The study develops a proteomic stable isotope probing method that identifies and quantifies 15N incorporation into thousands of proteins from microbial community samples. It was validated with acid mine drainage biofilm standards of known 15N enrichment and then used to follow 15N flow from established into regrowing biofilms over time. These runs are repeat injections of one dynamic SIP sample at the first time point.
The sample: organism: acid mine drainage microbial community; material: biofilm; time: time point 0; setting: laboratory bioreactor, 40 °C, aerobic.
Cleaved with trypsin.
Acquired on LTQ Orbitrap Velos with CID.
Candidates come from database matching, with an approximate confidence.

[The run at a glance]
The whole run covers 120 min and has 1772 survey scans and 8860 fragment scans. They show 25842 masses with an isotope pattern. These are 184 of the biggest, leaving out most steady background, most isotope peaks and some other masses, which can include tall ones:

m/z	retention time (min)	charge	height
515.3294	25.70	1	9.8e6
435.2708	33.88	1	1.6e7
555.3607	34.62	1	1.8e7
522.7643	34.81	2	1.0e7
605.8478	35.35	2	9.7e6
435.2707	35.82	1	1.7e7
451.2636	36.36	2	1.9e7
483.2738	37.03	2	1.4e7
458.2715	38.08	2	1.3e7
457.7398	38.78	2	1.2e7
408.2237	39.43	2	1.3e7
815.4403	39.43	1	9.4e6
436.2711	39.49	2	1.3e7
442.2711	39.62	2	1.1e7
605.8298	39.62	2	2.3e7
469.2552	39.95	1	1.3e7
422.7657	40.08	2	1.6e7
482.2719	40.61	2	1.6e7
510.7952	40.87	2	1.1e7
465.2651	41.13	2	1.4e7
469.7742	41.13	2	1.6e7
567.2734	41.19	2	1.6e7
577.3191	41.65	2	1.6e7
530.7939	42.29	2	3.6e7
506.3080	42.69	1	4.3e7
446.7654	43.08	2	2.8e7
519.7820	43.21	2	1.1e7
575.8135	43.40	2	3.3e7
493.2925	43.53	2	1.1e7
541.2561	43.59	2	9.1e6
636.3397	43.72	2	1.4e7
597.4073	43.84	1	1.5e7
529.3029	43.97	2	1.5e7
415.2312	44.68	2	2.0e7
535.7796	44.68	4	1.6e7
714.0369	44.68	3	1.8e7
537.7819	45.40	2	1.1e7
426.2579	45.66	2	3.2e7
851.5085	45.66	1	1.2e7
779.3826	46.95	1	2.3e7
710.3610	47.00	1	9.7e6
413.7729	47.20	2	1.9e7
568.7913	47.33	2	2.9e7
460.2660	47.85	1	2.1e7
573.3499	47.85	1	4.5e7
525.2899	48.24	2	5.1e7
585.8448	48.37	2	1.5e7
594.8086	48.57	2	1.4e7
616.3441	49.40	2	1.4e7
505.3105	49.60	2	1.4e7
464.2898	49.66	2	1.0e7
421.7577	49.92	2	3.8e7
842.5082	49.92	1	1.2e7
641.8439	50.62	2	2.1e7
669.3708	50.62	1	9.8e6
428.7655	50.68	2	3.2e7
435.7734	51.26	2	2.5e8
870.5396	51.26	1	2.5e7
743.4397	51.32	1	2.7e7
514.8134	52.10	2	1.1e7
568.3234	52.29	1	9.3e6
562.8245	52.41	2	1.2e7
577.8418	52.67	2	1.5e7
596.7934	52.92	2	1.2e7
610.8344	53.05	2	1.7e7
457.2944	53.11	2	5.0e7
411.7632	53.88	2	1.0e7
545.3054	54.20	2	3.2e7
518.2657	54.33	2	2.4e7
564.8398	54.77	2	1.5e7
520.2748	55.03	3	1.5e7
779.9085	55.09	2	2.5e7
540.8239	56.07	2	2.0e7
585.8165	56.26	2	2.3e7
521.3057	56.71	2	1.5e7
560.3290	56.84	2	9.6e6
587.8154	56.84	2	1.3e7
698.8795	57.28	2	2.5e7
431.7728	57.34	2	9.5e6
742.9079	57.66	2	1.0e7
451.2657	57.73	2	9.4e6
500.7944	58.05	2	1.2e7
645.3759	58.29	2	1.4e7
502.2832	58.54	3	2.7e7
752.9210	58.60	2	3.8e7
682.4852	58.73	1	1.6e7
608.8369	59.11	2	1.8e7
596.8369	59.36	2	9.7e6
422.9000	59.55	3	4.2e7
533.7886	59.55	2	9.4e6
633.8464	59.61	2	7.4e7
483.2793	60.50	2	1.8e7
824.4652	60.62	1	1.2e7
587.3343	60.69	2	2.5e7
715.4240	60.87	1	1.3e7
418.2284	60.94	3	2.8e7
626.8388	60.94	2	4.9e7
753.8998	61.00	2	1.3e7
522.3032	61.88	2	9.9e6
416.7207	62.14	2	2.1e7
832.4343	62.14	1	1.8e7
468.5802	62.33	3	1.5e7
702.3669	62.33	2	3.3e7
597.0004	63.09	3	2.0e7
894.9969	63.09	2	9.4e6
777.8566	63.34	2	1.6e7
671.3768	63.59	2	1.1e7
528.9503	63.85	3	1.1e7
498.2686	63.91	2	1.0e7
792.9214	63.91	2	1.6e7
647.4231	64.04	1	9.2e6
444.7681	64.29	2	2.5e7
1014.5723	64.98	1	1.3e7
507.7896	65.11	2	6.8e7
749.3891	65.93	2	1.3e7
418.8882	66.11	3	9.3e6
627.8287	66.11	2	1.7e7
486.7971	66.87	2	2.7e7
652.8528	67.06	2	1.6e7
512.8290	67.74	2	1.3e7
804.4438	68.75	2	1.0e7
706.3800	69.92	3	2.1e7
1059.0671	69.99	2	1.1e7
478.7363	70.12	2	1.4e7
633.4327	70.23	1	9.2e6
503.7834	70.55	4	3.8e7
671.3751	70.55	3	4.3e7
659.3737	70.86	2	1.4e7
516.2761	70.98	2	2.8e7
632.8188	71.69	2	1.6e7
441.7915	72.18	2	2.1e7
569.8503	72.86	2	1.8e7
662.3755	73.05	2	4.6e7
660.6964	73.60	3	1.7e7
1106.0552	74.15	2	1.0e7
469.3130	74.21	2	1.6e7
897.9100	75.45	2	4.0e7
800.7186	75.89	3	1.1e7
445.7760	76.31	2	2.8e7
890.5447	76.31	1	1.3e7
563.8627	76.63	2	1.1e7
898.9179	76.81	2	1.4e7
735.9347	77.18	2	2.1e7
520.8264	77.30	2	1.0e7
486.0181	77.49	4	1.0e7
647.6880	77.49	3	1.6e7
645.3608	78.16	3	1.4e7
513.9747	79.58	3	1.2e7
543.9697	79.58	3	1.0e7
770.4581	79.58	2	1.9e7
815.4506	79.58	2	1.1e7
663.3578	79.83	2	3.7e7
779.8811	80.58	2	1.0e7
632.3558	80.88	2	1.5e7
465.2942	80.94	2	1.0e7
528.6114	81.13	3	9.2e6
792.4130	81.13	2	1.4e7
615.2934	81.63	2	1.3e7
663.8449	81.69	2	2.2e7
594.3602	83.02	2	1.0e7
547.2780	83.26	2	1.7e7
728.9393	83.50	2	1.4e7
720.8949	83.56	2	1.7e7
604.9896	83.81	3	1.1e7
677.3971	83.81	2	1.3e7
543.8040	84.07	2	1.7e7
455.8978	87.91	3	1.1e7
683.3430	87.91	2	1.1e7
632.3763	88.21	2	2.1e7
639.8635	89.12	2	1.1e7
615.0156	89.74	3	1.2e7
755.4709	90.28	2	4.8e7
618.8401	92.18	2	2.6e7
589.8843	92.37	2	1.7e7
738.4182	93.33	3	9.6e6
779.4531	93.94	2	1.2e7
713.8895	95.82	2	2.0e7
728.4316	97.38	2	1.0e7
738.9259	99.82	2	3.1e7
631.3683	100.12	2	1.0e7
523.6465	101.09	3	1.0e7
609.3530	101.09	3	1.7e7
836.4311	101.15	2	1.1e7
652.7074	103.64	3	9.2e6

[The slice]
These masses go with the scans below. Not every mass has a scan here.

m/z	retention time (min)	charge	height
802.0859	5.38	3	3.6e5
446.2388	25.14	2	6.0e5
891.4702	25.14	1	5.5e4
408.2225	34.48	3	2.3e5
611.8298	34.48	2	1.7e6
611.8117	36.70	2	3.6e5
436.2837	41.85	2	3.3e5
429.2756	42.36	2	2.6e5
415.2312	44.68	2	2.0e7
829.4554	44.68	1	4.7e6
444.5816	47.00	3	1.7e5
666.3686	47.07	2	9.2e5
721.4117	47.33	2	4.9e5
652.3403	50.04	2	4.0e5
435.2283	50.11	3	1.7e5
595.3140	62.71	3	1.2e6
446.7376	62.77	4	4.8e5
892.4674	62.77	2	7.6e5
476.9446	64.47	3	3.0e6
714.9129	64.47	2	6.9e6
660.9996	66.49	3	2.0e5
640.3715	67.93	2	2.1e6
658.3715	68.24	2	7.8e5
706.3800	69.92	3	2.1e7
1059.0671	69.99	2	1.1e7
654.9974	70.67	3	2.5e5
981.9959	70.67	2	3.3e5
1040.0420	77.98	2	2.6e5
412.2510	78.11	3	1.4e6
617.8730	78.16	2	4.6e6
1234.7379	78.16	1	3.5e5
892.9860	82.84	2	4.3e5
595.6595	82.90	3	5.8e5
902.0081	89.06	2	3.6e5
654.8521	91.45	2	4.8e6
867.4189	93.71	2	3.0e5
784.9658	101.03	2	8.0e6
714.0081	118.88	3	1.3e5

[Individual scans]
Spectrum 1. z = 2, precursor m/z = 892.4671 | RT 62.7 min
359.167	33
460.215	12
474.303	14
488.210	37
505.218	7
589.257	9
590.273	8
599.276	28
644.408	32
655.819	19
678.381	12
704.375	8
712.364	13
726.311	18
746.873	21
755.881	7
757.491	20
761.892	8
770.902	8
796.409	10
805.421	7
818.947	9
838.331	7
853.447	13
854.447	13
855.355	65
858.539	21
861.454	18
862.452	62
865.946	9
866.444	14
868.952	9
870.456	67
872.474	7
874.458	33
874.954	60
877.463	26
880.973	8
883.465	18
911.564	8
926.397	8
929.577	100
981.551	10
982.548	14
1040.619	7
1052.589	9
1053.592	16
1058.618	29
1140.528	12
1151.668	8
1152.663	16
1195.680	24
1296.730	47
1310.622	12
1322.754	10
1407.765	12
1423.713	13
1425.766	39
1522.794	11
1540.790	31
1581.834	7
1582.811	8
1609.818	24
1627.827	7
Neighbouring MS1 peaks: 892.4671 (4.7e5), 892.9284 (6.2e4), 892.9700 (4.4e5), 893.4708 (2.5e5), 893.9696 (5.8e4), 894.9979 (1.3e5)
Best hit: SRN[+0.9840]ETHEATIGILSVR
Confidence: near certain
Marked peaks: 474.303 is y4, 644.408 is y6, 757.491 is y7, 858.539 is y8, 929.577 is y9, 1058.618 is y10, 1195.680 is y11, 1296.730 is y12, 1425.766 is y13, 1540.790 is y14, 770.902 is y14++, 359.167 is b3, 488.210 is b4, 589.257 is b5, 726.311 is b6, 855.355 is b7, 926.397 is b8, 1140.528 is b10, 599.276 is b11++, 1310.622 is b12, 655.819 is b12++, 1423.713 is b13, 712.364 is b13++, 755.881 is b14++, 1609.818 is b15, 805.421 is b15++, 911.564 is y9-H2O, 1040.619 is y10-H2O, 1407.765 is y13-H2O, 704.375 is y13-H2O++, 1522.794 is y14-H2O, 761.892 is y14-H2O++, 838.331 is b7-NH3, 505.218 is b9-H2O++, 590.273 is b11-H2O++, 746.873 is b14-H2O++, 796.409 is b15-H2O++, 460.215 is a4, 883.465 is precursor-H2O++

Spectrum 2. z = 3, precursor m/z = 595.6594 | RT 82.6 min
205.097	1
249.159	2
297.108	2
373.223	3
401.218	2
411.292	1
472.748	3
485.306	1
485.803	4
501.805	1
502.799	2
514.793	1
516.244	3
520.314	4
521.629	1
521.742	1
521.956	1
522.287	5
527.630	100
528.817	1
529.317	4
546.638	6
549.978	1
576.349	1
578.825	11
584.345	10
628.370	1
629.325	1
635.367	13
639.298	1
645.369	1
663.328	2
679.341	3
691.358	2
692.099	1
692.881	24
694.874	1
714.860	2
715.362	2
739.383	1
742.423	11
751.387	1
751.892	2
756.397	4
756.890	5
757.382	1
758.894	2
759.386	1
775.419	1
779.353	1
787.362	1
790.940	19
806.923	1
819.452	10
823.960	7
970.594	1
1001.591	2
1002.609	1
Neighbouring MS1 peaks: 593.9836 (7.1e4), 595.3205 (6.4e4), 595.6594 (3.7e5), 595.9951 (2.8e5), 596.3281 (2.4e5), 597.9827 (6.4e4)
Best hit: FGPVDILVNNAGIDGKR
Confidence: near certain
Marked peaks: 645.369 is y6, 472.748 is y9++, 522.287 is y10++, 578.825 is y11++, 635.367 is y12++, 692.881 is y13++, 790.940 is y15++, 527.630 is y15+++, 819.452 is y16++, 546.638 is y16+++, 205.097 is b2, 401.218 is b4, 516.244 is b5, 629.325 is b6, 373.223 is a4

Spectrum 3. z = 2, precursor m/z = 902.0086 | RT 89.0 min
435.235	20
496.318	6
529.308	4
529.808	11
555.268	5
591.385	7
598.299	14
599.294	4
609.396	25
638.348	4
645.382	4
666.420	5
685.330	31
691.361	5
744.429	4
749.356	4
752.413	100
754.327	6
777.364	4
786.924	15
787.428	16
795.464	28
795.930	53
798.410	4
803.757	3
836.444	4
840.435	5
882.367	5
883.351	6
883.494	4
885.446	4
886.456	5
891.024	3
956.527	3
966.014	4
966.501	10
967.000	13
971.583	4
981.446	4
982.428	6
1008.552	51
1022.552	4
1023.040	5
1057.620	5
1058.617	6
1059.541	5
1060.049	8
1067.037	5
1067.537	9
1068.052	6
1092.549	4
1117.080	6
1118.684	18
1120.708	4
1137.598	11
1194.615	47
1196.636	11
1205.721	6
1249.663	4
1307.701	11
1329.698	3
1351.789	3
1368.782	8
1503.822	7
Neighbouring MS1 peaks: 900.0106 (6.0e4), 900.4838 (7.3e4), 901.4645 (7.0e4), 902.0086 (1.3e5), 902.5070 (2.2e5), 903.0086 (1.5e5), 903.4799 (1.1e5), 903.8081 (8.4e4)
Best hit: VLSPVLGEPLISYPYR
Confidence: near certain
Marked peaks: 435.235 is y3, 598.299 is y4, 685.330 is y5, 798.410 is y6, 1008.552 is y8, 1137.598 is y9, 1194.615 is y10, 1307.701 is y11, 1503.822 is y13, 752.413 is y13++, 795.930 is y14++, 496.318 is b5, 609.396 is b6, 666.420 is b7, 795.464 is b8, 1118.684 is b11, 1205.721 is b12, 1368.782 is b13, 786.924 is y14-H2O++, 591.385 is b6-H2O, 787.428 is y14-H2O++ isotope

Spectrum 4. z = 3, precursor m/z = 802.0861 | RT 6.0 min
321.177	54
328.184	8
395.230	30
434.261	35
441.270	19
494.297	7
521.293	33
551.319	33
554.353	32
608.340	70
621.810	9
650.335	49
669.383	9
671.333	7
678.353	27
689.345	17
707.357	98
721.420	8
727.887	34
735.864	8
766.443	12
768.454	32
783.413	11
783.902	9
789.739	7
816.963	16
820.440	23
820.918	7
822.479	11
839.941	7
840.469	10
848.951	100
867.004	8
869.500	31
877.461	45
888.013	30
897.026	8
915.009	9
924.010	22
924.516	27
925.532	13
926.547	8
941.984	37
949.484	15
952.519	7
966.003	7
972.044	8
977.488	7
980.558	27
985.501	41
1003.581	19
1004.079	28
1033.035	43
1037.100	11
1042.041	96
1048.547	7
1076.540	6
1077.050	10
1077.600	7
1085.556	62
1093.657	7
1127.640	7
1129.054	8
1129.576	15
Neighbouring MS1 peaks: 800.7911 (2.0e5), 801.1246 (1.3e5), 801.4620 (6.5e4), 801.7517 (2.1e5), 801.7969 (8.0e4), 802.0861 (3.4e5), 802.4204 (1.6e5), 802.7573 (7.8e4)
Best hit: no reliable match

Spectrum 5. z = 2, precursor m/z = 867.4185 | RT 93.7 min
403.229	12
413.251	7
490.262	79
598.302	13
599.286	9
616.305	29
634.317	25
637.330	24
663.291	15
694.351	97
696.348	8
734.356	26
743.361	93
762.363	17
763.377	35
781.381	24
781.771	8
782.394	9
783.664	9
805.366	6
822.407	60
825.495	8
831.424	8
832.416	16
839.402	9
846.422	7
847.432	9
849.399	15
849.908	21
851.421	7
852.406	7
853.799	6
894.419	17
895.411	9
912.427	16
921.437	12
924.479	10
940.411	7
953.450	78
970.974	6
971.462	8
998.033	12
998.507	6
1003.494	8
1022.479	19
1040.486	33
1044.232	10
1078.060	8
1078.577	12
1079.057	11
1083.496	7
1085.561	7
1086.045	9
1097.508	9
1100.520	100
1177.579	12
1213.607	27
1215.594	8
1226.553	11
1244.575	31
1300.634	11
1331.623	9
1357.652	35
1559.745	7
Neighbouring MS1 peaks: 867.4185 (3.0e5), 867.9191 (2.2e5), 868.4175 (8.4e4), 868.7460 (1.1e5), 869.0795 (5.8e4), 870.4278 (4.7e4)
Best hit: TFQGSLFMQGFSLDR
Confidence: near certain
Marked peaks: 403.229 is y3, 490.262 is y4, 637.330 is y5, 694.351 is y6, 822.407 is y7, 953.450 is y8, 1100.520 is y9, 1213.607 is y10, 1300.634 is y11, 1357.652 is y12, 743.361 is y13++, 634.317 is b6, 781.381 is b7, 912.427 is b8, 1040.486 is b9, 1097.508 is b10, 1244.575 is b11, 1083.496 is y9-NH3, 598.302 is y10-H2O++, 734.356 is y13-H2O++, 616.305 is b6-H2O, 763.377 is b7-H2O, 894.419 is b8-H2O, 1022.479 is b9-H2O

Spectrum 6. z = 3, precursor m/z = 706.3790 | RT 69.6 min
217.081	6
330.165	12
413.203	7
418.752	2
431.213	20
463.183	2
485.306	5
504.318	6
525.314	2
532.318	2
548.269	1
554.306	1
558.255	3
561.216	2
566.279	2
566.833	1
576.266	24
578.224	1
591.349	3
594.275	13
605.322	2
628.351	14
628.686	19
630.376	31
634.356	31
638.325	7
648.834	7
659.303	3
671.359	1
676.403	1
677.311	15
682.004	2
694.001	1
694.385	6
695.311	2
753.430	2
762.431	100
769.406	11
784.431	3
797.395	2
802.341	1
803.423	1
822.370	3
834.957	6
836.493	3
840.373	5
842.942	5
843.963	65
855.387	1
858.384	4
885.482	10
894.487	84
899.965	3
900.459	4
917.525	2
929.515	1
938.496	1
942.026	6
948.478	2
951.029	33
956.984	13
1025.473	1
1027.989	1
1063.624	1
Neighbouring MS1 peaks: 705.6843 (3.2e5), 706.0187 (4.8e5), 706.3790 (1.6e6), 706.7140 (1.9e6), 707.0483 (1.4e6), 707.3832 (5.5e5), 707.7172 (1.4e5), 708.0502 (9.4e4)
Best hit: SEITYTYPVGAVHTIPAVAK
Confidence: very likely
Marked peaks: 485.306 is y5, 836.493 is y8, 418.752 is y8++, 1063.624 is y11, 532.318 is y11++, 630.376 is y13++, 762.431 is y15++, 843.963 is y16++, 894.487 is y17++, 951.029 is y18++, 634.356 is y18+++, 217.081 is b2, 330.165 is b3, 431.213 is b4, 594.275 is b5, 858.384 is b7, 753.430 is y15-H2O++, 834.957 is y16-H2O++, 885.482 is y17-H2O++, 942.026 is y18-H2O++, 413.203 is b4-H2O, 576.266 is b5-H2O, 677.311 is b6-H2O, 840.373 is b7-H2O, 566.279 is a5

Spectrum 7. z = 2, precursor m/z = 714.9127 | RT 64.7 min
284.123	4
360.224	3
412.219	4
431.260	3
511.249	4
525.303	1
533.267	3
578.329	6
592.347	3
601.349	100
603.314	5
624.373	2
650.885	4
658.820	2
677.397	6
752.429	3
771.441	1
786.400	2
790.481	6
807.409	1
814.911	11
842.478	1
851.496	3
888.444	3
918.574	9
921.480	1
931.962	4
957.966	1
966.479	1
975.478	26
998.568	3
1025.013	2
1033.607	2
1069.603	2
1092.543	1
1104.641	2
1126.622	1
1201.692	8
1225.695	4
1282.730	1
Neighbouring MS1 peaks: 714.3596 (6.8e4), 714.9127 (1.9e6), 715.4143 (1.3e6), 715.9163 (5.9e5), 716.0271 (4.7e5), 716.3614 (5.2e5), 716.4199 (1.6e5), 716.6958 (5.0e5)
Best hit: AGVPADKIVFAGVGK
Confidence: near certain
Marked peaks: 360.224 is y4, 431.260 is y5, 578.329 is y6, 677.397 is y7, 790.481 is y8, 918.574 is y9, 1033.607 is y10, 1104.641 is y11, 1201.692 is y12, 601.349 is y12++, 650.885 is y13++, 511.249 is b6, 752.429 is b8, 851.496 is b9, 998.568 is b10, 1069.603 is b11, 1126.622 is b12, 1225.695 is b13, 592.347 is y12-H2O++, 284.123 is internal PAD, 412.219 is internal PADK, 525.303 is internal PADKI, 624.373 is internal PADKIV

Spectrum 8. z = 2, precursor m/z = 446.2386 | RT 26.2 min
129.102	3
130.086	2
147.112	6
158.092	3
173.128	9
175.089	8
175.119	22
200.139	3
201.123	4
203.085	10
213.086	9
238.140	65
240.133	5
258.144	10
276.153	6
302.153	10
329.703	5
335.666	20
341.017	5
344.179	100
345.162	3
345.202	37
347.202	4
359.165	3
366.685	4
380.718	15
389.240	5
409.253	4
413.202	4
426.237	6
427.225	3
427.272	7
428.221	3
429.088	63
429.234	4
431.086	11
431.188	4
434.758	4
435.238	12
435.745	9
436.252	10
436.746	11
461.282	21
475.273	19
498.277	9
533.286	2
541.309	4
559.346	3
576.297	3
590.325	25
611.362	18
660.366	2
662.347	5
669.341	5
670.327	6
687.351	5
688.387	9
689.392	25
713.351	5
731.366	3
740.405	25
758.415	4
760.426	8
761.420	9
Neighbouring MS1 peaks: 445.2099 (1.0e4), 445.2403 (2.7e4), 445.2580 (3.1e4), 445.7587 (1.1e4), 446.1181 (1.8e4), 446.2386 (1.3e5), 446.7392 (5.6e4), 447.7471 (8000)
Best hit: MAVEGTKR
Confidence: near certain
Marked peaks: 175.119 is y1, 461.282 is y4, 590.325 is y5, 689.392 is y6, 345.202 is y6++, 760.426 is y7, 380.718 is y7++, 203.085 is b2, 302.153 is b3, 158.092 is y1-NH3, 175.089 is a2

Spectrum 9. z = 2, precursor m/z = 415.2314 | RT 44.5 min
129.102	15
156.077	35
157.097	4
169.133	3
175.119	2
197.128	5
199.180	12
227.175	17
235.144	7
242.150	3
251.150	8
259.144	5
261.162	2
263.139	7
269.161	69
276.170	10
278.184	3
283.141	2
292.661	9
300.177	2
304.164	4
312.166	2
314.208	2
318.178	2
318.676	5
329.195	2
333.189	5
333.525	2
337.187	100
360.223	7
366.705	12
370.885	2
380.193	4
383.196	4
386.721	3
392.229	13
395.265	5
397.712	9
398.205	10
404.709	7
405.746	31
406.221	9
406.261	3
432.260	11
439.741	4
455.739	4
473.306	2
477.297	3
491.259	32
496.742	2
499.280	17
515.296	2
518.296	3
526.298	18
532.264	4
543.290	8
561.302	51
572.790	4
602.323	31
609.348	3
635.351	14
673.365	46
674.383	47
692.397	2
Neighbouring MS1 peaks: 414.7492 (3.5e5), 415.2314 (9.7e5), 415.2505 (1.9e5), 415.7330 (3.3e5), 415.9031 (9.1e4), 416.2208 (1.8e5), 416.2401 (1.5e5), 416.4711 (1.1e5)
Best hit: GVFKEIH
Confidence: near certain
Marked peaks: 156.077 is y1, 269.161 is y2, 398.205 is y3, 526.298 is y4, 673.365 is y5, 337.187 is y5++, 386.721 is y6++, 157.097 is b2, 304.164 is b3, 432.260 is b4, 561.302 is b5, 674.383 is b6, 251.150 is y2-H2O, 380.193 is y3-H2O, 543.290 is b5-H2O, 129.102 is a2, 276.170 is a3, 518.296 is internal FKEI

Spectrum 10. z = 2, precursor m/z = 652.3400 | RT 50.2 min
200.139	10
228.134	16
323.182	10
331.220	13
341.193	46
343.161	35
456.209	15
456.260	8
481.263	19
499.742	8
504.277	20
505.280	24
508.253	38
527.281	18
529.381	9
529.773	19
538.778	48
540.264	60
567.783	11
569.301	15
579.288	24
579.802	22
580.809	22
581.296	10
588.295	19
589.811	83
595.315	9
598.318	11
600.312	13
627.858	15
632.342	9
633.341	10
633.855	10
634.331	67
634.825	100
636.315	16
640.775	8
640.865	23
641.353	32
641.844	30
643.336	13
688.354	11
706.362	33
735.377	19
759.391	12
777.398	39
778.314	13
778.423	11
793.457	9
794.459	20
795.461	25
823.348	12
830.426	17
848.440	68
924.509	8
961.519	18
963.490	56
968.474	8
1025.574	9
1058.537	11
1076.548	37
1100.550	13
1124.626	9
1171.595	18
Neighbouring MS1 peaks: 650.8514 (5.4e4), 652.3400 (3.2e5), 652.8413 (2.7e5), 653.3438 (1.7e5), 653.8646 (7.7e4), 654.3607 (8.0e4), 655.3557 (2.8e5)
Best hit: NIDIAAHIDHGK
Confidence: near certain
Marked peaks: 341.193 is y3, 569.301 is y5, 706.362 is y6, 777.398 is y7, 848.440 is y8, 961.519 is y9, 481.263 is y9++, 1076.548 is y10, 538.778 is y10++, 595.315 is y11++, 228.134 is b2, 343.161 is b3, 527.281 is b5, 598.318 is b6, 735.377 is b7, 963.490 is b9, 1100.550 is b10, 579.288 is b11++, 323.182 is y3-H2O, 688.354 is y6-H2O, 759.391 is y7-H2O, 830.426 is y8-H2O, 1058.537 is y10-H2O, 529.773 is y10-H2O++, 581.296 is b6-NH3, 200.139 is a2, 643.336 is precursor-H2O++

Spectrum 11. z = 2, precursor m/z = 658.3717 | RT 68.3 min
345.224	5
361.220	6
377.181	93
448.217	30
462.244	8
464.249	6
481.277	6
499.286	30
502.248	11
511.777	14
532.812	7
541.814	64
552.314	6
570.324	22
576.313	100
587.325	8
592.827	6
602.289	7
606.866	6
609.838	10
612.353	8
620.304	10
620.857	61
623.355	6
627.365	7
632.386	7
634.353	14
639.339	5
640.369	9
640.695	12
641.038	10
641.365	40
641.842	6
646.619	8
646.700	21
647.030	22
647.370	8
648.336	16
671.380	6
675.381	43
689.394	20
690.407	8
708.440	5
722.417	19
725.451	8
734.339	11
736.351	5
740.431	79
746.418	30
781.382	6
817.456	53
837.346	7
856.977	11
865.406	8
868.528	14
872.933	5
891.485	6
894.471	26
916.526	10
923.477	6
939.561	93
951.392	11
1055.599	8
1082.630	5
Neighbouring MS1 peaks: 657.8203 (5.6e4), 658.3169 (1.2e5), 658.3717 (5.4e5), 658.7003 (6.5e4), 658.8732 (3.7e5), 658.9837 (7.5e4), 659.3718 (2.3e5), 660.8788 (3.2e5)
Best hit: GTLQVAAVKAPGFG
Confidence: near certain
Marked peaks: 377.181 is y4, 448.217 is y5, 576.313 is y6, 675.381 is y7, 746.418 is y8, 817.456 is y9, 916.526 is y10, 499.286 is b5, 570.324 is b6, 641.365 is b7, 740.431 is b8, 868.528 is b9, 939.561 is b10, 620.857 is b13++, 481.277 is b5-H2O, 552.314 is b6-H2O, 623.355 is b7-H2O, 722.417 is b8-H2O

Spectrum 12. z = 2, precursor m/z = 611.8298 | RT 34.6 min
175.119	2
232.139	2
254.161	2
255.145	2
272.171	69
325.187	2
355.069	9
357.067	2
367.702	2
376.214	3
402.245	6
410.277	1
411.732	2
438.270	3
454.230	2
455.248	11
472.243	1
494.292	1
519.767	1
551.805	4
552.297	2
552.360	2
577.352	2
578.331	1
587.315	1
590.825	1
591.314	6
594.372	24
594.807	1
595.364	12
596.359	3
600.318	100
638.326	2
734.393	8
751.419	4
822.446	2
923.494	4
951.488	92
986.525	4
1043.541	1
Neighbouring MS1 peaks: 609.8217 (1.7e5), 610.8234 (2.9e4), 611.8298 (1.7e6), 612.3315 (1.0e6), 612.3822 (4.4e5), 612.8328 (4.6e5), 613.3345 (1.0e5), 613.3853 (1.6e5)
Best hit: AIESAPPREPR
Confidence: near certain
Marked peaks: 175.119 is y1, 272.171 is y2, 751.419 is y6, 376.214 is y6++, 455.248 is y8++, 519.767 is y9++, 472.243 is b5, 822.446 is b8, 951.488 is b9, 254.161 is y2-H2O, 255.145 is y2-NH3, 734.393 is y6-NH3, 367.702 is y6-NH3++, 454.230 is b5-H2O, 923.494 is a9

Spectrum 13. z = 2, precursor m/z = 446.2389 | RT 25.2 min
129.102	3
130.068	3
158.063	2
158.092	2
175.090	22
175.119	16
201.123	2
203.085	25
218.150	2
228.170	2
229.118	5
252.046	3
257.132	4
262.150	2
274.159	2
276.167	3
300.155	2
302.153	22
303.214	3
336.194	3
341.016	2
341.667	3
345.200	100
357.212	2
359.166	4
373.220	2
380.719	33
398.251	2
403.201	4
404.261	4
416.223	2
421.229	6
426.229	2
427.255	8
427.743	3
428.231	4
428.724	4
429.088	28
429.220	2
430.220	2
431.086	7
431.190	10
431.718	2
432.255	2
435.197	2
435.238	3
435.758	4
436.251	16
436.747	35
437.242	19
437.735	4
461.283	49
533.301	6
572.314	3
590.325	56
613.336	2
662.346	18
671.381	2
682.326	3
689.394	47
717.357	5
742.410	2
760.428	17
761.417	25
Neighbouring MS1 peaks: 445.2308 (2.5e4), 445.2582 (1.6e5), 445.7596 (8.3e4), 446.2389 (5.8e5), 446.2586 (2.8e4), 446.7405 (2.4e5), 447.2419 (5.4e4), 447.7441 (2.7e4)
Same precursor as scan 8. Recurring here: scan 8's b3, y1, y4, y5, y6, y6++, y7 and y7++.
Best hit: MAVEGTKR
Confidence: near certain
Marked peaks: 175.119 is y1, 303.214 is y2, 404.261 is y3, 461.283 is y4, 590.325 is y5, 689.394 is y6, 345.200 is y6++, 760.428 is y7, 380.719 is y7++, 203.085 is b2, 302.153 is b3, 717.357 is b7, 158.092 is y1-NH3, 572.314 is y5-H2O, 671.381 is y6-H2O, 336.194 is y6-H2O++, 175.090 is a2, 274.159 is a3, 201.123 is internal VE-CO, 229.118 is internal VE, 300.155 is internal AVE

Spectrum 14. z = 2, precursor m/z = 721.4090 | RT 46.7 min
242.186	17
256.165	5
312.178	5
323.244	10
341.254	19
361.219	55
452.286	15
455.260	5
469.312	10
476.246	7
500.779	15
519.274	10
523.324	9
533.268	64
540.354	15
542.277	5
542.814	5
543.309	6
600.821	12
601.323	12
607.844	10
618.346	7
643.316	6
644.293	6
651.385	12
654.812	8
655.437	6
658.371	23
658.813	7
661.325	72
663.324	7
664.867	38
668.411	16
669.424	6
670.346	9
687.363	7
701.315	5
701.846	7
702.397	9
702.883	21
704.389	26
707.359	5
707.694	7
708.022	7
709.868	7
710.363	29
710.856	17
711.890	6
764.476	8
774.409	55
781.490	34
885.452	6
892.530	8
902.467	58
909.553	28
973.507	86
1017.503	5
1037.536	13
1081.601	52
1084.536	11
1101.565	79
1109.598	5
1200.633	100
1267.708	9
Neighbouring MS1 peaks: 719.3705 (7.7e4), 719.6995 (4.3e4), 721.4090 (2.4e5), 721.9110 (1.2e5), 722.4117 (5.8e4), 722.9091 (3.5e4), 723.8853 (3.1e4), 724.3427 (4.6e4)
Best hit: LKVQAQIQGDSVR
Confidence: near certain
Marked peaks: 361.219 is y3, 476.246 is y4, 533.268 is y5, 661.325 is y6, 774.409 is y7, 902.467 is y8, 973.507 is y9, 1101.565 is y10, 1200.633 is y11, 600.821 is y11++, 664.867 is y12++, 242.186 is b2, 341.254 is b3, 469.312 is b4, 540.354 is b5, 668.411 is b6, 781.490 is b7, 909.553 is b8, 1081.601 is b10, 1267.708 is b12, 643.316 is y6-H2O, 644.293 is y6-NH3, 1084.536 is y10-NH3, 542.277 is y10-H2O++, 323.244 is b3-H2O, 452.286 is b4-NH3, 523.324 is b5-NH3, 651.385 is b6-NH3, 892.530 is b8-NH3, 601.323 is y11++ isotope

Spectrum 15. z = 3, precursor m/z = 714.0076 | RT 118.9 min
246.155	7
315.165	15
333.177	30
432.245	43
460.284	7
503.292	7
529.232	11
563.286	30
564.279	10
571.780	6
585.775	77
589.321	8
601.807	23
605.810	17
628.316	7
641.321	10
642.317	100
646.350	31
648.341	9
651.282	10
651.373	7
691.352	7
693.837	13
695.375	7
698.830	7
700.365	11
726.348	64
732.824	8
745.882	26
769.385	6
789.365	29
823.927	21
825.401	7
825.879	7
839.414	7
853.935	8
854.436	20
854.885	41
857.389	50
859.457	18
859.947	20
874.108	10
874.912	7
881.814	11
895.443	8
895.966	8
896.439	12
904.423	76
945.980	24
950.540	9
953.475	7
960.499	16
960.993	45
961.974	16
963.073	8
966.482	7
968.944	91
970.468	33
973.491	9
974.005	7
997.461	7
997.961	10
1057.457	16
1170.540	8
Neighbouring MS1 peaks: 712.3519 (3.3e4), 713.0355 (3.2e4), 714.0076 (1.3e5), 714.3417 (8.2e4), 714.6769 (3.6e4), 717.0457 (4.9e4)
Best hit: no reliable match

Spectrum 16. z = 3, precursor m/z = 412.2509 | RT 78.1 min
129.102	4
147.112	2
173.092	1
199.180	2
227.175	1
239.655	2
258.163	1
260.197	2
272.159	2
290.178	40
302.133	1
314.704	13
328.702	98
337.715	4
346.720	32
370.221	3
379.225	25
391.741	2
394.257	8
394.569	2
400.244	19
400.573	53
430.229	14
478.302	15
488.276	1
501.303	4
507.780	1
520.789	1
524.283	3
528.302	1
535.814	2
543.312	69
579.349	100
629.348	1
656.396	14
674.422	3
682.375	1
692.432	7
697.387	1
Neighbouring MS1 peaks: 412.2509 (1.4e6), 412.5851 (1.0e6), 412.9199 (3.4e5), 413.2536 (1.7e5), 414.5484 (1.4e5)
Best hit: TLPPGLLTPTPK
Confidence: very likely
Marked peaks: 147.112 is y1, 543.312 is y5, 272.159 is y5++, 656.396 is y6, 328.702 is y6++, 579.349 is b6, 692.432 is b7, 129.102 is y1-H2O, 674.422 is b7-H2O, 199.180 is internal LL-CO, 227.175 is internal LL, 478.302 is internal PPGLL

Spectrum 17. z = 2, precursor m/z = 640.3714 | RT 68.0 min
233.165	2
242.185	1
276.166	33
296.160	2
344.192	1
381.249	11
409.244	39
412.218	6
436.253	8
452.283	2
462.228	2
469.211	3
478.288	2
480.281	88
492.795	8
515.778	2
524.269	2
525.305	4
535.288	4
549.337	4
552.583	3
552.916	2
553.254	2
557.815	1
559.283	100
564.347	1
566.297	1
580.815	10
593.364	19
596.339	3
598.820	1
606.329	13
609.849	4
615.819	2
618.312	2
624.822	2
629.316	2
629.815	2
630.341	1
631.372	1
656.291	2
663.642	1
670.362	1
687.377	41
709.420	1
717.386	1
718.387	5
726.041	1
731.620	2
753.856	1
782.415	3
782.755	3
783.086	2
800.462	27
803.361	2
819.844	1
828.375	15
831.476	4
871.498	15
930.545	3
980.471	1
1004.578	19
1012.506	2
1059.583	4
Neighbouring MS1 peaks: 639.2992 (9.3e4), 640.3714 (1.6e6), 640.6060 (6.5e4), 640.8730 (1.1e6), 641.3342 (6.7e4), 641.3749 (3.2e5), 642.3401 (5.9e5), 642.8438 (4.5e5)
Best hit: [-17.0265]-QALLALKPGETR
Confidence: near certain
Marked peaks: 276.166 is y2, 462.228 is y4, 559.283 is y5, 687.377 is y6, 344.192 is y6++, 800.462 is y7, 871.498 is y8, 436.253 is y8++, 492.795 is y9++, 549.337 is y10++, 296.160 is b3, 409.244 is b4, 480.281 is b5, 593.364 is b6, 1004.578 is b10, 381.249 is a4, 452.283 is a5, 631.372 is precursor-H2O++, 242.185 is internal LK, 412.218 is internal KPGE

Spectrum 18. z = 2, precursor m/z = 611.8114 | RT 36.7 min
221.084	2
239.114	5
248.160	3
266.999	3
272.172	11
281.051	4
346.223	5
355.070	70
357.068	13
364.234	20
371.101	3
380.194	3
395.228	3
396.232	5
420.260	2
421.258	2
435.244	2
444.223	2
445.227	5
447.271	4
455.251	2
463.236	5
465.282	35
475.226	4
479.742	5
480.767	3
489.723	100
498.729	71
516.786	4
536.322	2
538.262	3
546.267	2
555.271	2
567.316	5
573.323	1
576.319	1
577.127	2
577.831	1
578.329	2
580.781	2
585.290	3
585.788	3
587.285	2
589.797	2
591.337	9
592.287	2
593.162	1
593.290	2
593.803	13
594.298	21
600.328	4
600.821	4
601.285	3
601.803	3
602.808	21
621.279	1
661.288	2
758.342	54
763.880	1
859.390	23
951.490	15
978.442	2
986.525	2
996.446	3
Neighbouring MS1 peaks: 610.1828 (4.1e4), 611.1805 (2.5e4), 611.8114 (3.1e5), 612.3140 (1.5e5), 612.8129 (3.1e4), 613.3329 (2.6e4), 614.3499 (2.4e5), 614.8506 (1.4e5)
Best hit: LIHTPGENGER
Confidence: near certain
Marked peaks: 475.226 is y4, 661.288 is y6, 758.342 is y7, 859.390 is y8, 996.446 is y9, 498.729 is y9++, 555.271 is y10++, 364.234 is b3, 465.282 is b4, 978.442 is y9-H2O, 489.723 is y9-H2O++, 546.267 is y10-H2O++, 346.223 is b3-H2O, 447.271 is b4-H2O, 602.808 is precursor-H2O++, 239.114 is internal HT

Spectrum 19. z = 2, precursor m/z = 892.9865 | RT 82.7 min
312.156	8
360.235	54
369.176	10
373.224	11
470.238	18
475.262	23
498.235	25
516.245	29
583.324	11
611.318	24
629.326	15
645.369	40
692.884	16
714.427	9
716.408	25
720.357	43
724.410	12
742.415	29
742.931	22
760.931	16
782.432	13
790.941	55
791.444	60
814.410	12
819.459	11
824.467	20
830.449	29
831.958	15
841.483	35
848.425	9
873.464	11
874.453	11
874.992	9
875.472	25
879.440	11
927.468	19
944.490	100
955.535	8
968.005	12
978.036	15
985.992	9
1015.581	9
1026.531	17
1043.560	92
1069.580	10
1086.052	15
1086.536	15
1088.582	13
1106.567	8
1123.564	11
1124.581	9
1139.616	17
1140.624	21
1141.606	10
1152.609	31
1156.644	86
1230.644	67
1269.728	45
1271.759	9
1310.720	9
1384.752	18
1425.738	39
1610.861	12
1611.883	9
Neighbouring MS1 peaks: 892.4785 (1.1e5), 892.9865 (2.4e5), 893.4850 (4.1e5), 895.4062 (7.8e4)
The same neutral mass as scan 2, at another charge and at about the same time. Shared peaks include scan 2's b5, b6, y6, y13++, y15++ and y16++.
Best hit: FGPVDILVNNAGIDGKR
Confidence: near certain
Marked peaks: 360.235 is y3, 475.262 is y4, 645.369 is y6, 716.408 is y7, 830.449 is y8, 944.490 is y9, 1043.560 is y10, 1156.644 is y11, 1269.728 is y12, 1384.752 is y13, 692.884 is y13++, 790.941 is y15++, 819.459 is y16++, 516.245 is b5, 629.326 is b6, 742.415 is b7, 841.483 is b8, 955.535 is b9, 1069.580 is b10, 1310.720 is b13, 1425.738 is b14, 1610.861 is b16, 927.468 is y9-NH3, 1026.531 is y10-NH3, 1139.616 is y11-NH3, 782.432 is y15-NH3++, 498.235 is b5-H2O, 611.318 is b6-H2O, 724.410 is b7-H2O, 1123.564 is b11-NH3, 312.156 is internal PVD, 369.176 is internal GPVD, 791.444 is y15++ isotope, 1140.624 is y11-NH3 isotope

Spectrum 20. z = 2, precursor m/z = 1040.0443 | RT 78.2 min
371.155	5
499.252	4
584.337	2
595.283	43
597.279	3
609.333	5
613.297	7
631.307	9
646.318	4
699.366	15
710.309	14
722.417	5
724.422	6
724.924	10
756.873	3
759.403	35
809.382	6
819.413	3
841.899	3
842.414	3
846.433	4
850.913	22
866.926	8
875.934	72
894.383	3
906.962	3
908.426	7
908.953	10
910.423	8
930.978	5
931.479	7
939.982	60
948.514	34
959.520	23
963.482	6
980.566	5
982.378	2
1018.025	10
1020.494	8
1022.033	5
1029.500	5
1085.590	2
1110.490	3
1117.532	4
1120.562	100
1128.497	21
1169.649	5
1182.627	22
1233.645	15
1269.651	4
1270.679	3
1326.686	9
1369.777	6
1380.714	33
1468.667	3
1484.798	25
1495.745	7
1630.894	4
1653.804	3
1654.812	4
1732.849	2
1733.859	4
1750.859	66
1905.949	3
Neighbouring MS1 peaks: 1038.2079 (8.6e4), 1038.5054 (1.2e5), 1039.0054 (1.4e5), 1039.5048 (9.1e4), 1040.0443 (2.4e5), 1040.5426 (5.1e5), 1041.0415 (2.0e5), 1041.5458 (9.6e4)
Best hit: TVKPGTDFLPLTVDYQER
Confidence: near certain
Marked peaks: 595.283 is y4, 710.309 is y5, 809.382 is y6, 910.423 is y7, 1120.562 is y9, 1233.645 is y10, 1380.714 is y11, 1495.745 is y12, 1653.804 is y14, 1750.859 is y15, 875.934 is y15++, 939.982 is y16++, 584.337 is b6, 699.366 is b7, 846.433 is b8, 959.520 is b9, 1169.649 is b11, 1369.777 is b13, 1484.798 is b14, 1732.849 is y15-H2O, 866.926 is y15-H2O++, 930.978 is y16-H2O++, 371.155 is internal PGTD, 631.307 is internal PGTDFL, 931.479 is y16-H2O++ isotope, 1654.812 is y14 isotope, 1733.859 is y15-H2O isotope

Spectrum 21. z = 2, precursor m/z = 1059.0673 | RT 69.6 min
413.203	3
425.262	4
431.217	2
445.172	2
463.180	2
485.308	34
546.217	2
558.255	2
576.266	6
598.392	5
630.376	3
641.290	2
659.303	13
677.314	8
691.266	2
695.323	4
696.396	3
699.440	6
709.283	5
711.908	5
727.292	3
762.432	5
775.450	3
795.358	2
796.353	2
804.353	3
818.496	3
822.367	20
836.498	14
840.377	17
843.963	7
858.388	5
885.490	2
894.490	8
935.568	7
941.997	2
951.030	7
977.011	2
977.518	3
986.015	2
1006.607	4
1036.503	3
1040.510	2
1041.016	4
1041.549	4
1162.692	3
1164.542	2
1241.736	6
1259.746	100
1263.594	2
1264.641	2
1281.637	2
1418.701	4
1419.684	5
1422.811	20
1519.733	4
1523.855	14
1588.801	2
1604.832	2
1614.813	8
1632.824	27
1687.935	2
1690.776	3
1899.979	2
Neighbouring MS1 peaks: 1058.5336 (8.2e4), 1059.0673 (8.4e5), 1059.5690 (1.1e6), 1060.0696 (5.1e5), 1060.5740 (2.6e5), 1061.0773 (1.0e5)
Same neutral mass as scan 6, in a different charge state and at about the same time. Shared peaks include that scan's b7, y5, y8, y13++, y15++, y16++, y17++ and y18++.
Best hit: SEITYTYPVGAVHTIPAVAK
Confidence: near certain
Marked peaks: 485.308 is y5, 598.392 is y6, 699.440 is y7, 836.498 is y8, 935.568 is y9, 1006.607 is y10, 1162.692 is y12, 1259.746 is y13, 630.376 is y13++, 1422.811 is y14, 711.908 is y14++, 1523.855 is y15, 762.432 is y15++, 843.963 is y16++, 894.490 is y17++, 951.030 is y18++, 431.217 is b4, 695.323 is b6, 858.388 is b7, 1281.637 is b12, 1418.701 is b13, 1519.733 is b14, 1632.824 is b15, 1899.979 is b18, 986.015 is b19++, 1241.736 is y13-H2O, 885.490 is y17-H2O++, 413.203 is b4-H2O, 576.266 is b5-H2O, 677.314 is b6-H2O, 840.377 is b7-H2O, 1036.503 is b9-H2O, 1614.813 is b15-H2O, 977.011 is b19-H2O++, 1604.832 is a15, 977.518 is b19-H2O++ isotope

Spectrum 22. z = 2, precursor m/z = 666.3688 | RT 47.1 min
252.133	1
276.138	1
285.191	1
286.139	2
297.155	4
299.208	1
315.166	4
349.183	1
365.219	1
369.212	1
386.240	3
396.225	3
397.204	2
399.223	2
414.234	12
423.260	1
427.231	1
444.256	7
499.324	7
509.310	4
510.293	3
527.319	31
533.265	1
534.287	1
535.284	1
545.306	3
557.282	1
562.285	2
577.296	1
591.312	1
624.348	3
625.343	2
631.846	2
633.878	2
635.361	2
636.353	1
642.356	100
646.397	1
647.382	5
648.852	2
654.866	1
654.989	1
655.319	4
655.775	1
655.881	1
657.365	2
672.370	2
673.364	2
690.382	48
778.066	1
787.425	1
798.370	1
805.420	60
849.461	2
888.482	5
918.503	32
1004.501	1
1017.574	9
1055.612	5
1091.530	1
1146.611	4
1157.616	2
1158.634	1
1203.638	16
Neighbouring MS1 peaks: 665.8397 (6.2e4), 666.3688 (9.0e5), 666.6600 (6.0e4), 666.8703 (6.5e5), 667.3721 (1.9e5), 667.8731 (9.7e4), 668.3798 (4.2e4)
Best hit: KGQ[+0.9840]VLYPTPATR
Confidence: near certain
Marked peaks: 444.256 is y4, 545.306 is y5, 642.356 is y6, 805.420 is y7, 918.503 is y8, 1017.574 is y9, 1146.611 is y10, 1203.638 is y11, 315.166 is b3, 414.234 is b4, 527.319 is b5, 690.382 is b6, 888.482 is b8, 1157.616 is b11, 427.231 is y4-NH3, 624.348 is y6-H2O, 297.155 is b3-H2O, 396.225 is b4-H2O, 397.204 is b4-NH3, 509.310 is b5-H2O, 510.293 is b5-NH3, 672.370 is b6-H2O, 386.240 is a4, 499.324 is a5, 657.365 is precursor-H2O++, 286.139 is internal GQ[+0.9840]V, 399.223 is internal GQ[+0.9840]VL

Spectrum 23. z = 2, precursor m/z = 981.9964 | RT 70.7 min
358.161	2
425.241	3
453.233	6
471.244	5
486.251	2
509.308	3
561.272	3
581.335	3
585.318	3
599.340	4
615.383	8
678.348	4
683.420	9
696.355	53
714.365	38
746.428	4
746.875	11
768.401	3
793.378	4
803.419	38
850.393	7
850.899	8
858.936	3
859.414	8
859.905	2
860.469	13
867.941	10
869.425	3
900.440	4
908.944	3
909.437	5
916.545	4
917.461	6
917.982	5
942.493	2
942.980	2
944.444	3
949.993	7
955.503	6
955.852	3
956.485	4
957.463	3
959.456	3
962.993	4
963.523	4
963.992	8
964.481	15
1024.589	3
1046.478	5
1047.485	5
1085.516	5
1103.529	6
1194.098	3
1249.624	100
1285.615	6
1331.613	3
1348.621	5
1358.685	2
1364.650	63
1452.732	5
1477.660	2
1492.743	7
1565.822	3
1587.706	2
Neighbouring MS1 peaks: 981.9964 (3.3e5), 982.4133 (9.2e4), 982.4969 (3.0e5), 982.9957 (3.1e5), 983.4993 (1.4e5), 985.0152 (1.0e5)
Best hit: EVELKDPYENMGAQLVK
Confidence: near certain
Marked peaks: 615.383 is y6, 746.428 is y7, 860.469 is y8, 1249.624 is y11, 1364.650 is y12, 1492.743 is y13, 746.875 is y13++, 803.419 is y14++, 867.941 is y15++, 917.461 is y16++, 358.161 is b3, 471.244 is b4, 599.340 is b5, 714.365 is b6, 1103.529 is b9, 1348.621 is b11, 859.414 is b15++, 908.944 is b16++, 486.251 is y9-H2O++, 858.936 is y15-H2O++, 453.233 is b4-H2O, 581.335 is b5-H2O, 696.355 is b6-H2O, 956.485 is b8-H2O, 957.463 is b8-NH3, 1085.516 is b9-H2O, 1587.706 is b14-NH3, 850.393 is b15-H2O++, 850.899 is b15-NH3++, 900.440 is b16-NH3++

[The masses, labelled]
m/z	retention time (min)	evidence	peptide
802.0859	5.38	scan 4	unknown
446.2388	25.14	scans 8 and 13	MAVEGTKR
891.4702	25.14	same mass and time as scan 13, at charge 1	MAVEGTKR
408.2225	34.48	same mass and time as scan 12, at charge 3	AIESAPPREPR
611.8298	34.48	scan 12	AIESAPPREPR
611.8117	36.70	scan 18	LIHTPGENGER
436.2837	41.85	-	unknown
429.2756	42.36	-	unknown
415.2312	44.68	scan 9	GVFKEIH
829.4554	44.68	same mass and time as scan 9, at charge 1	GVFKEIH
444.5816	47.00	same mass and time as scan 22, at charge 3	KGQ[+0.9840]VLYPTPATR
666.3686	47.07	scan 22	KGQ[+0.9840]VLYPTPATR
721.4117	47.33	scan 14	LKVQAQIQGDSVR
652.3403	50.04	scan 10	NIDIAAHIDHGK
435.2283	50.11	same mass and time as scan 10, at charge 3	NIDIAAHIDHGK
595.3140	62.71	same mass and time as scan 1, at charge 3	SRN[+0.9840]ETHEATIGILSVR
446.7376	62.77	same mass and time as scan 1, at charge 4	SRN[+0.9840]ETHEATIGILSVR
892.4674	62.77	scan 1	SRN[+0.9840]ETHEATIGILSVR
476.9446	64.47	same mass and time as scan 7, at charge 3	AGVPADKIVFAGVGK
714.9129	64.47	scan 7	AGVPADKIVFAGVGK
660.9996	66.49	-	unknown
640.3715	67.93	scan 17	[-17.0265]-QALLALKPGETR
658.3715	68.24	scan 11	GTLQVAAVKAPGFG
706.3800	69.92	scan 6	SEITYTYPVGAVHTIPAVAK
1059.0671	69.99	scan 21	SEITYTYPVGAVHTIPAVAK
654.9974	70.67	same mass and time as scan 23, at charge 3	EVELKDPYENMGAQLVK
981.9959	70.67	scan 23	EVELKDPYENMGAQLVK
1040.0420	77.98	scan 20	TVKPGTDFLPLTVDYQER
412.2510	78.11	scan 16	TLPPGLLTPTPK
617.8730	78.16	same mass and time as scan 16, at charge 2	TLPPGLLTPTPK
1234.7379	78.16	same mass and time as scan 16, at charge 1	TLPPGLLTPTPK
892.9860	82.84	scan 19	FGPVDILVNNAGIDGKR
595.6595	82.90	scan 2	FGPVDILVNNAGIDGKR
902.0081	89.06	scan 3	VLSPVLGEPLISYPYR
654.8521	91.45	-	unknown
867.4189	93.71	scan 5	TFQGSLFMQGFSLDR
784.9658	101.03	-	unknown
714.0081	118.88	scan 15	unknown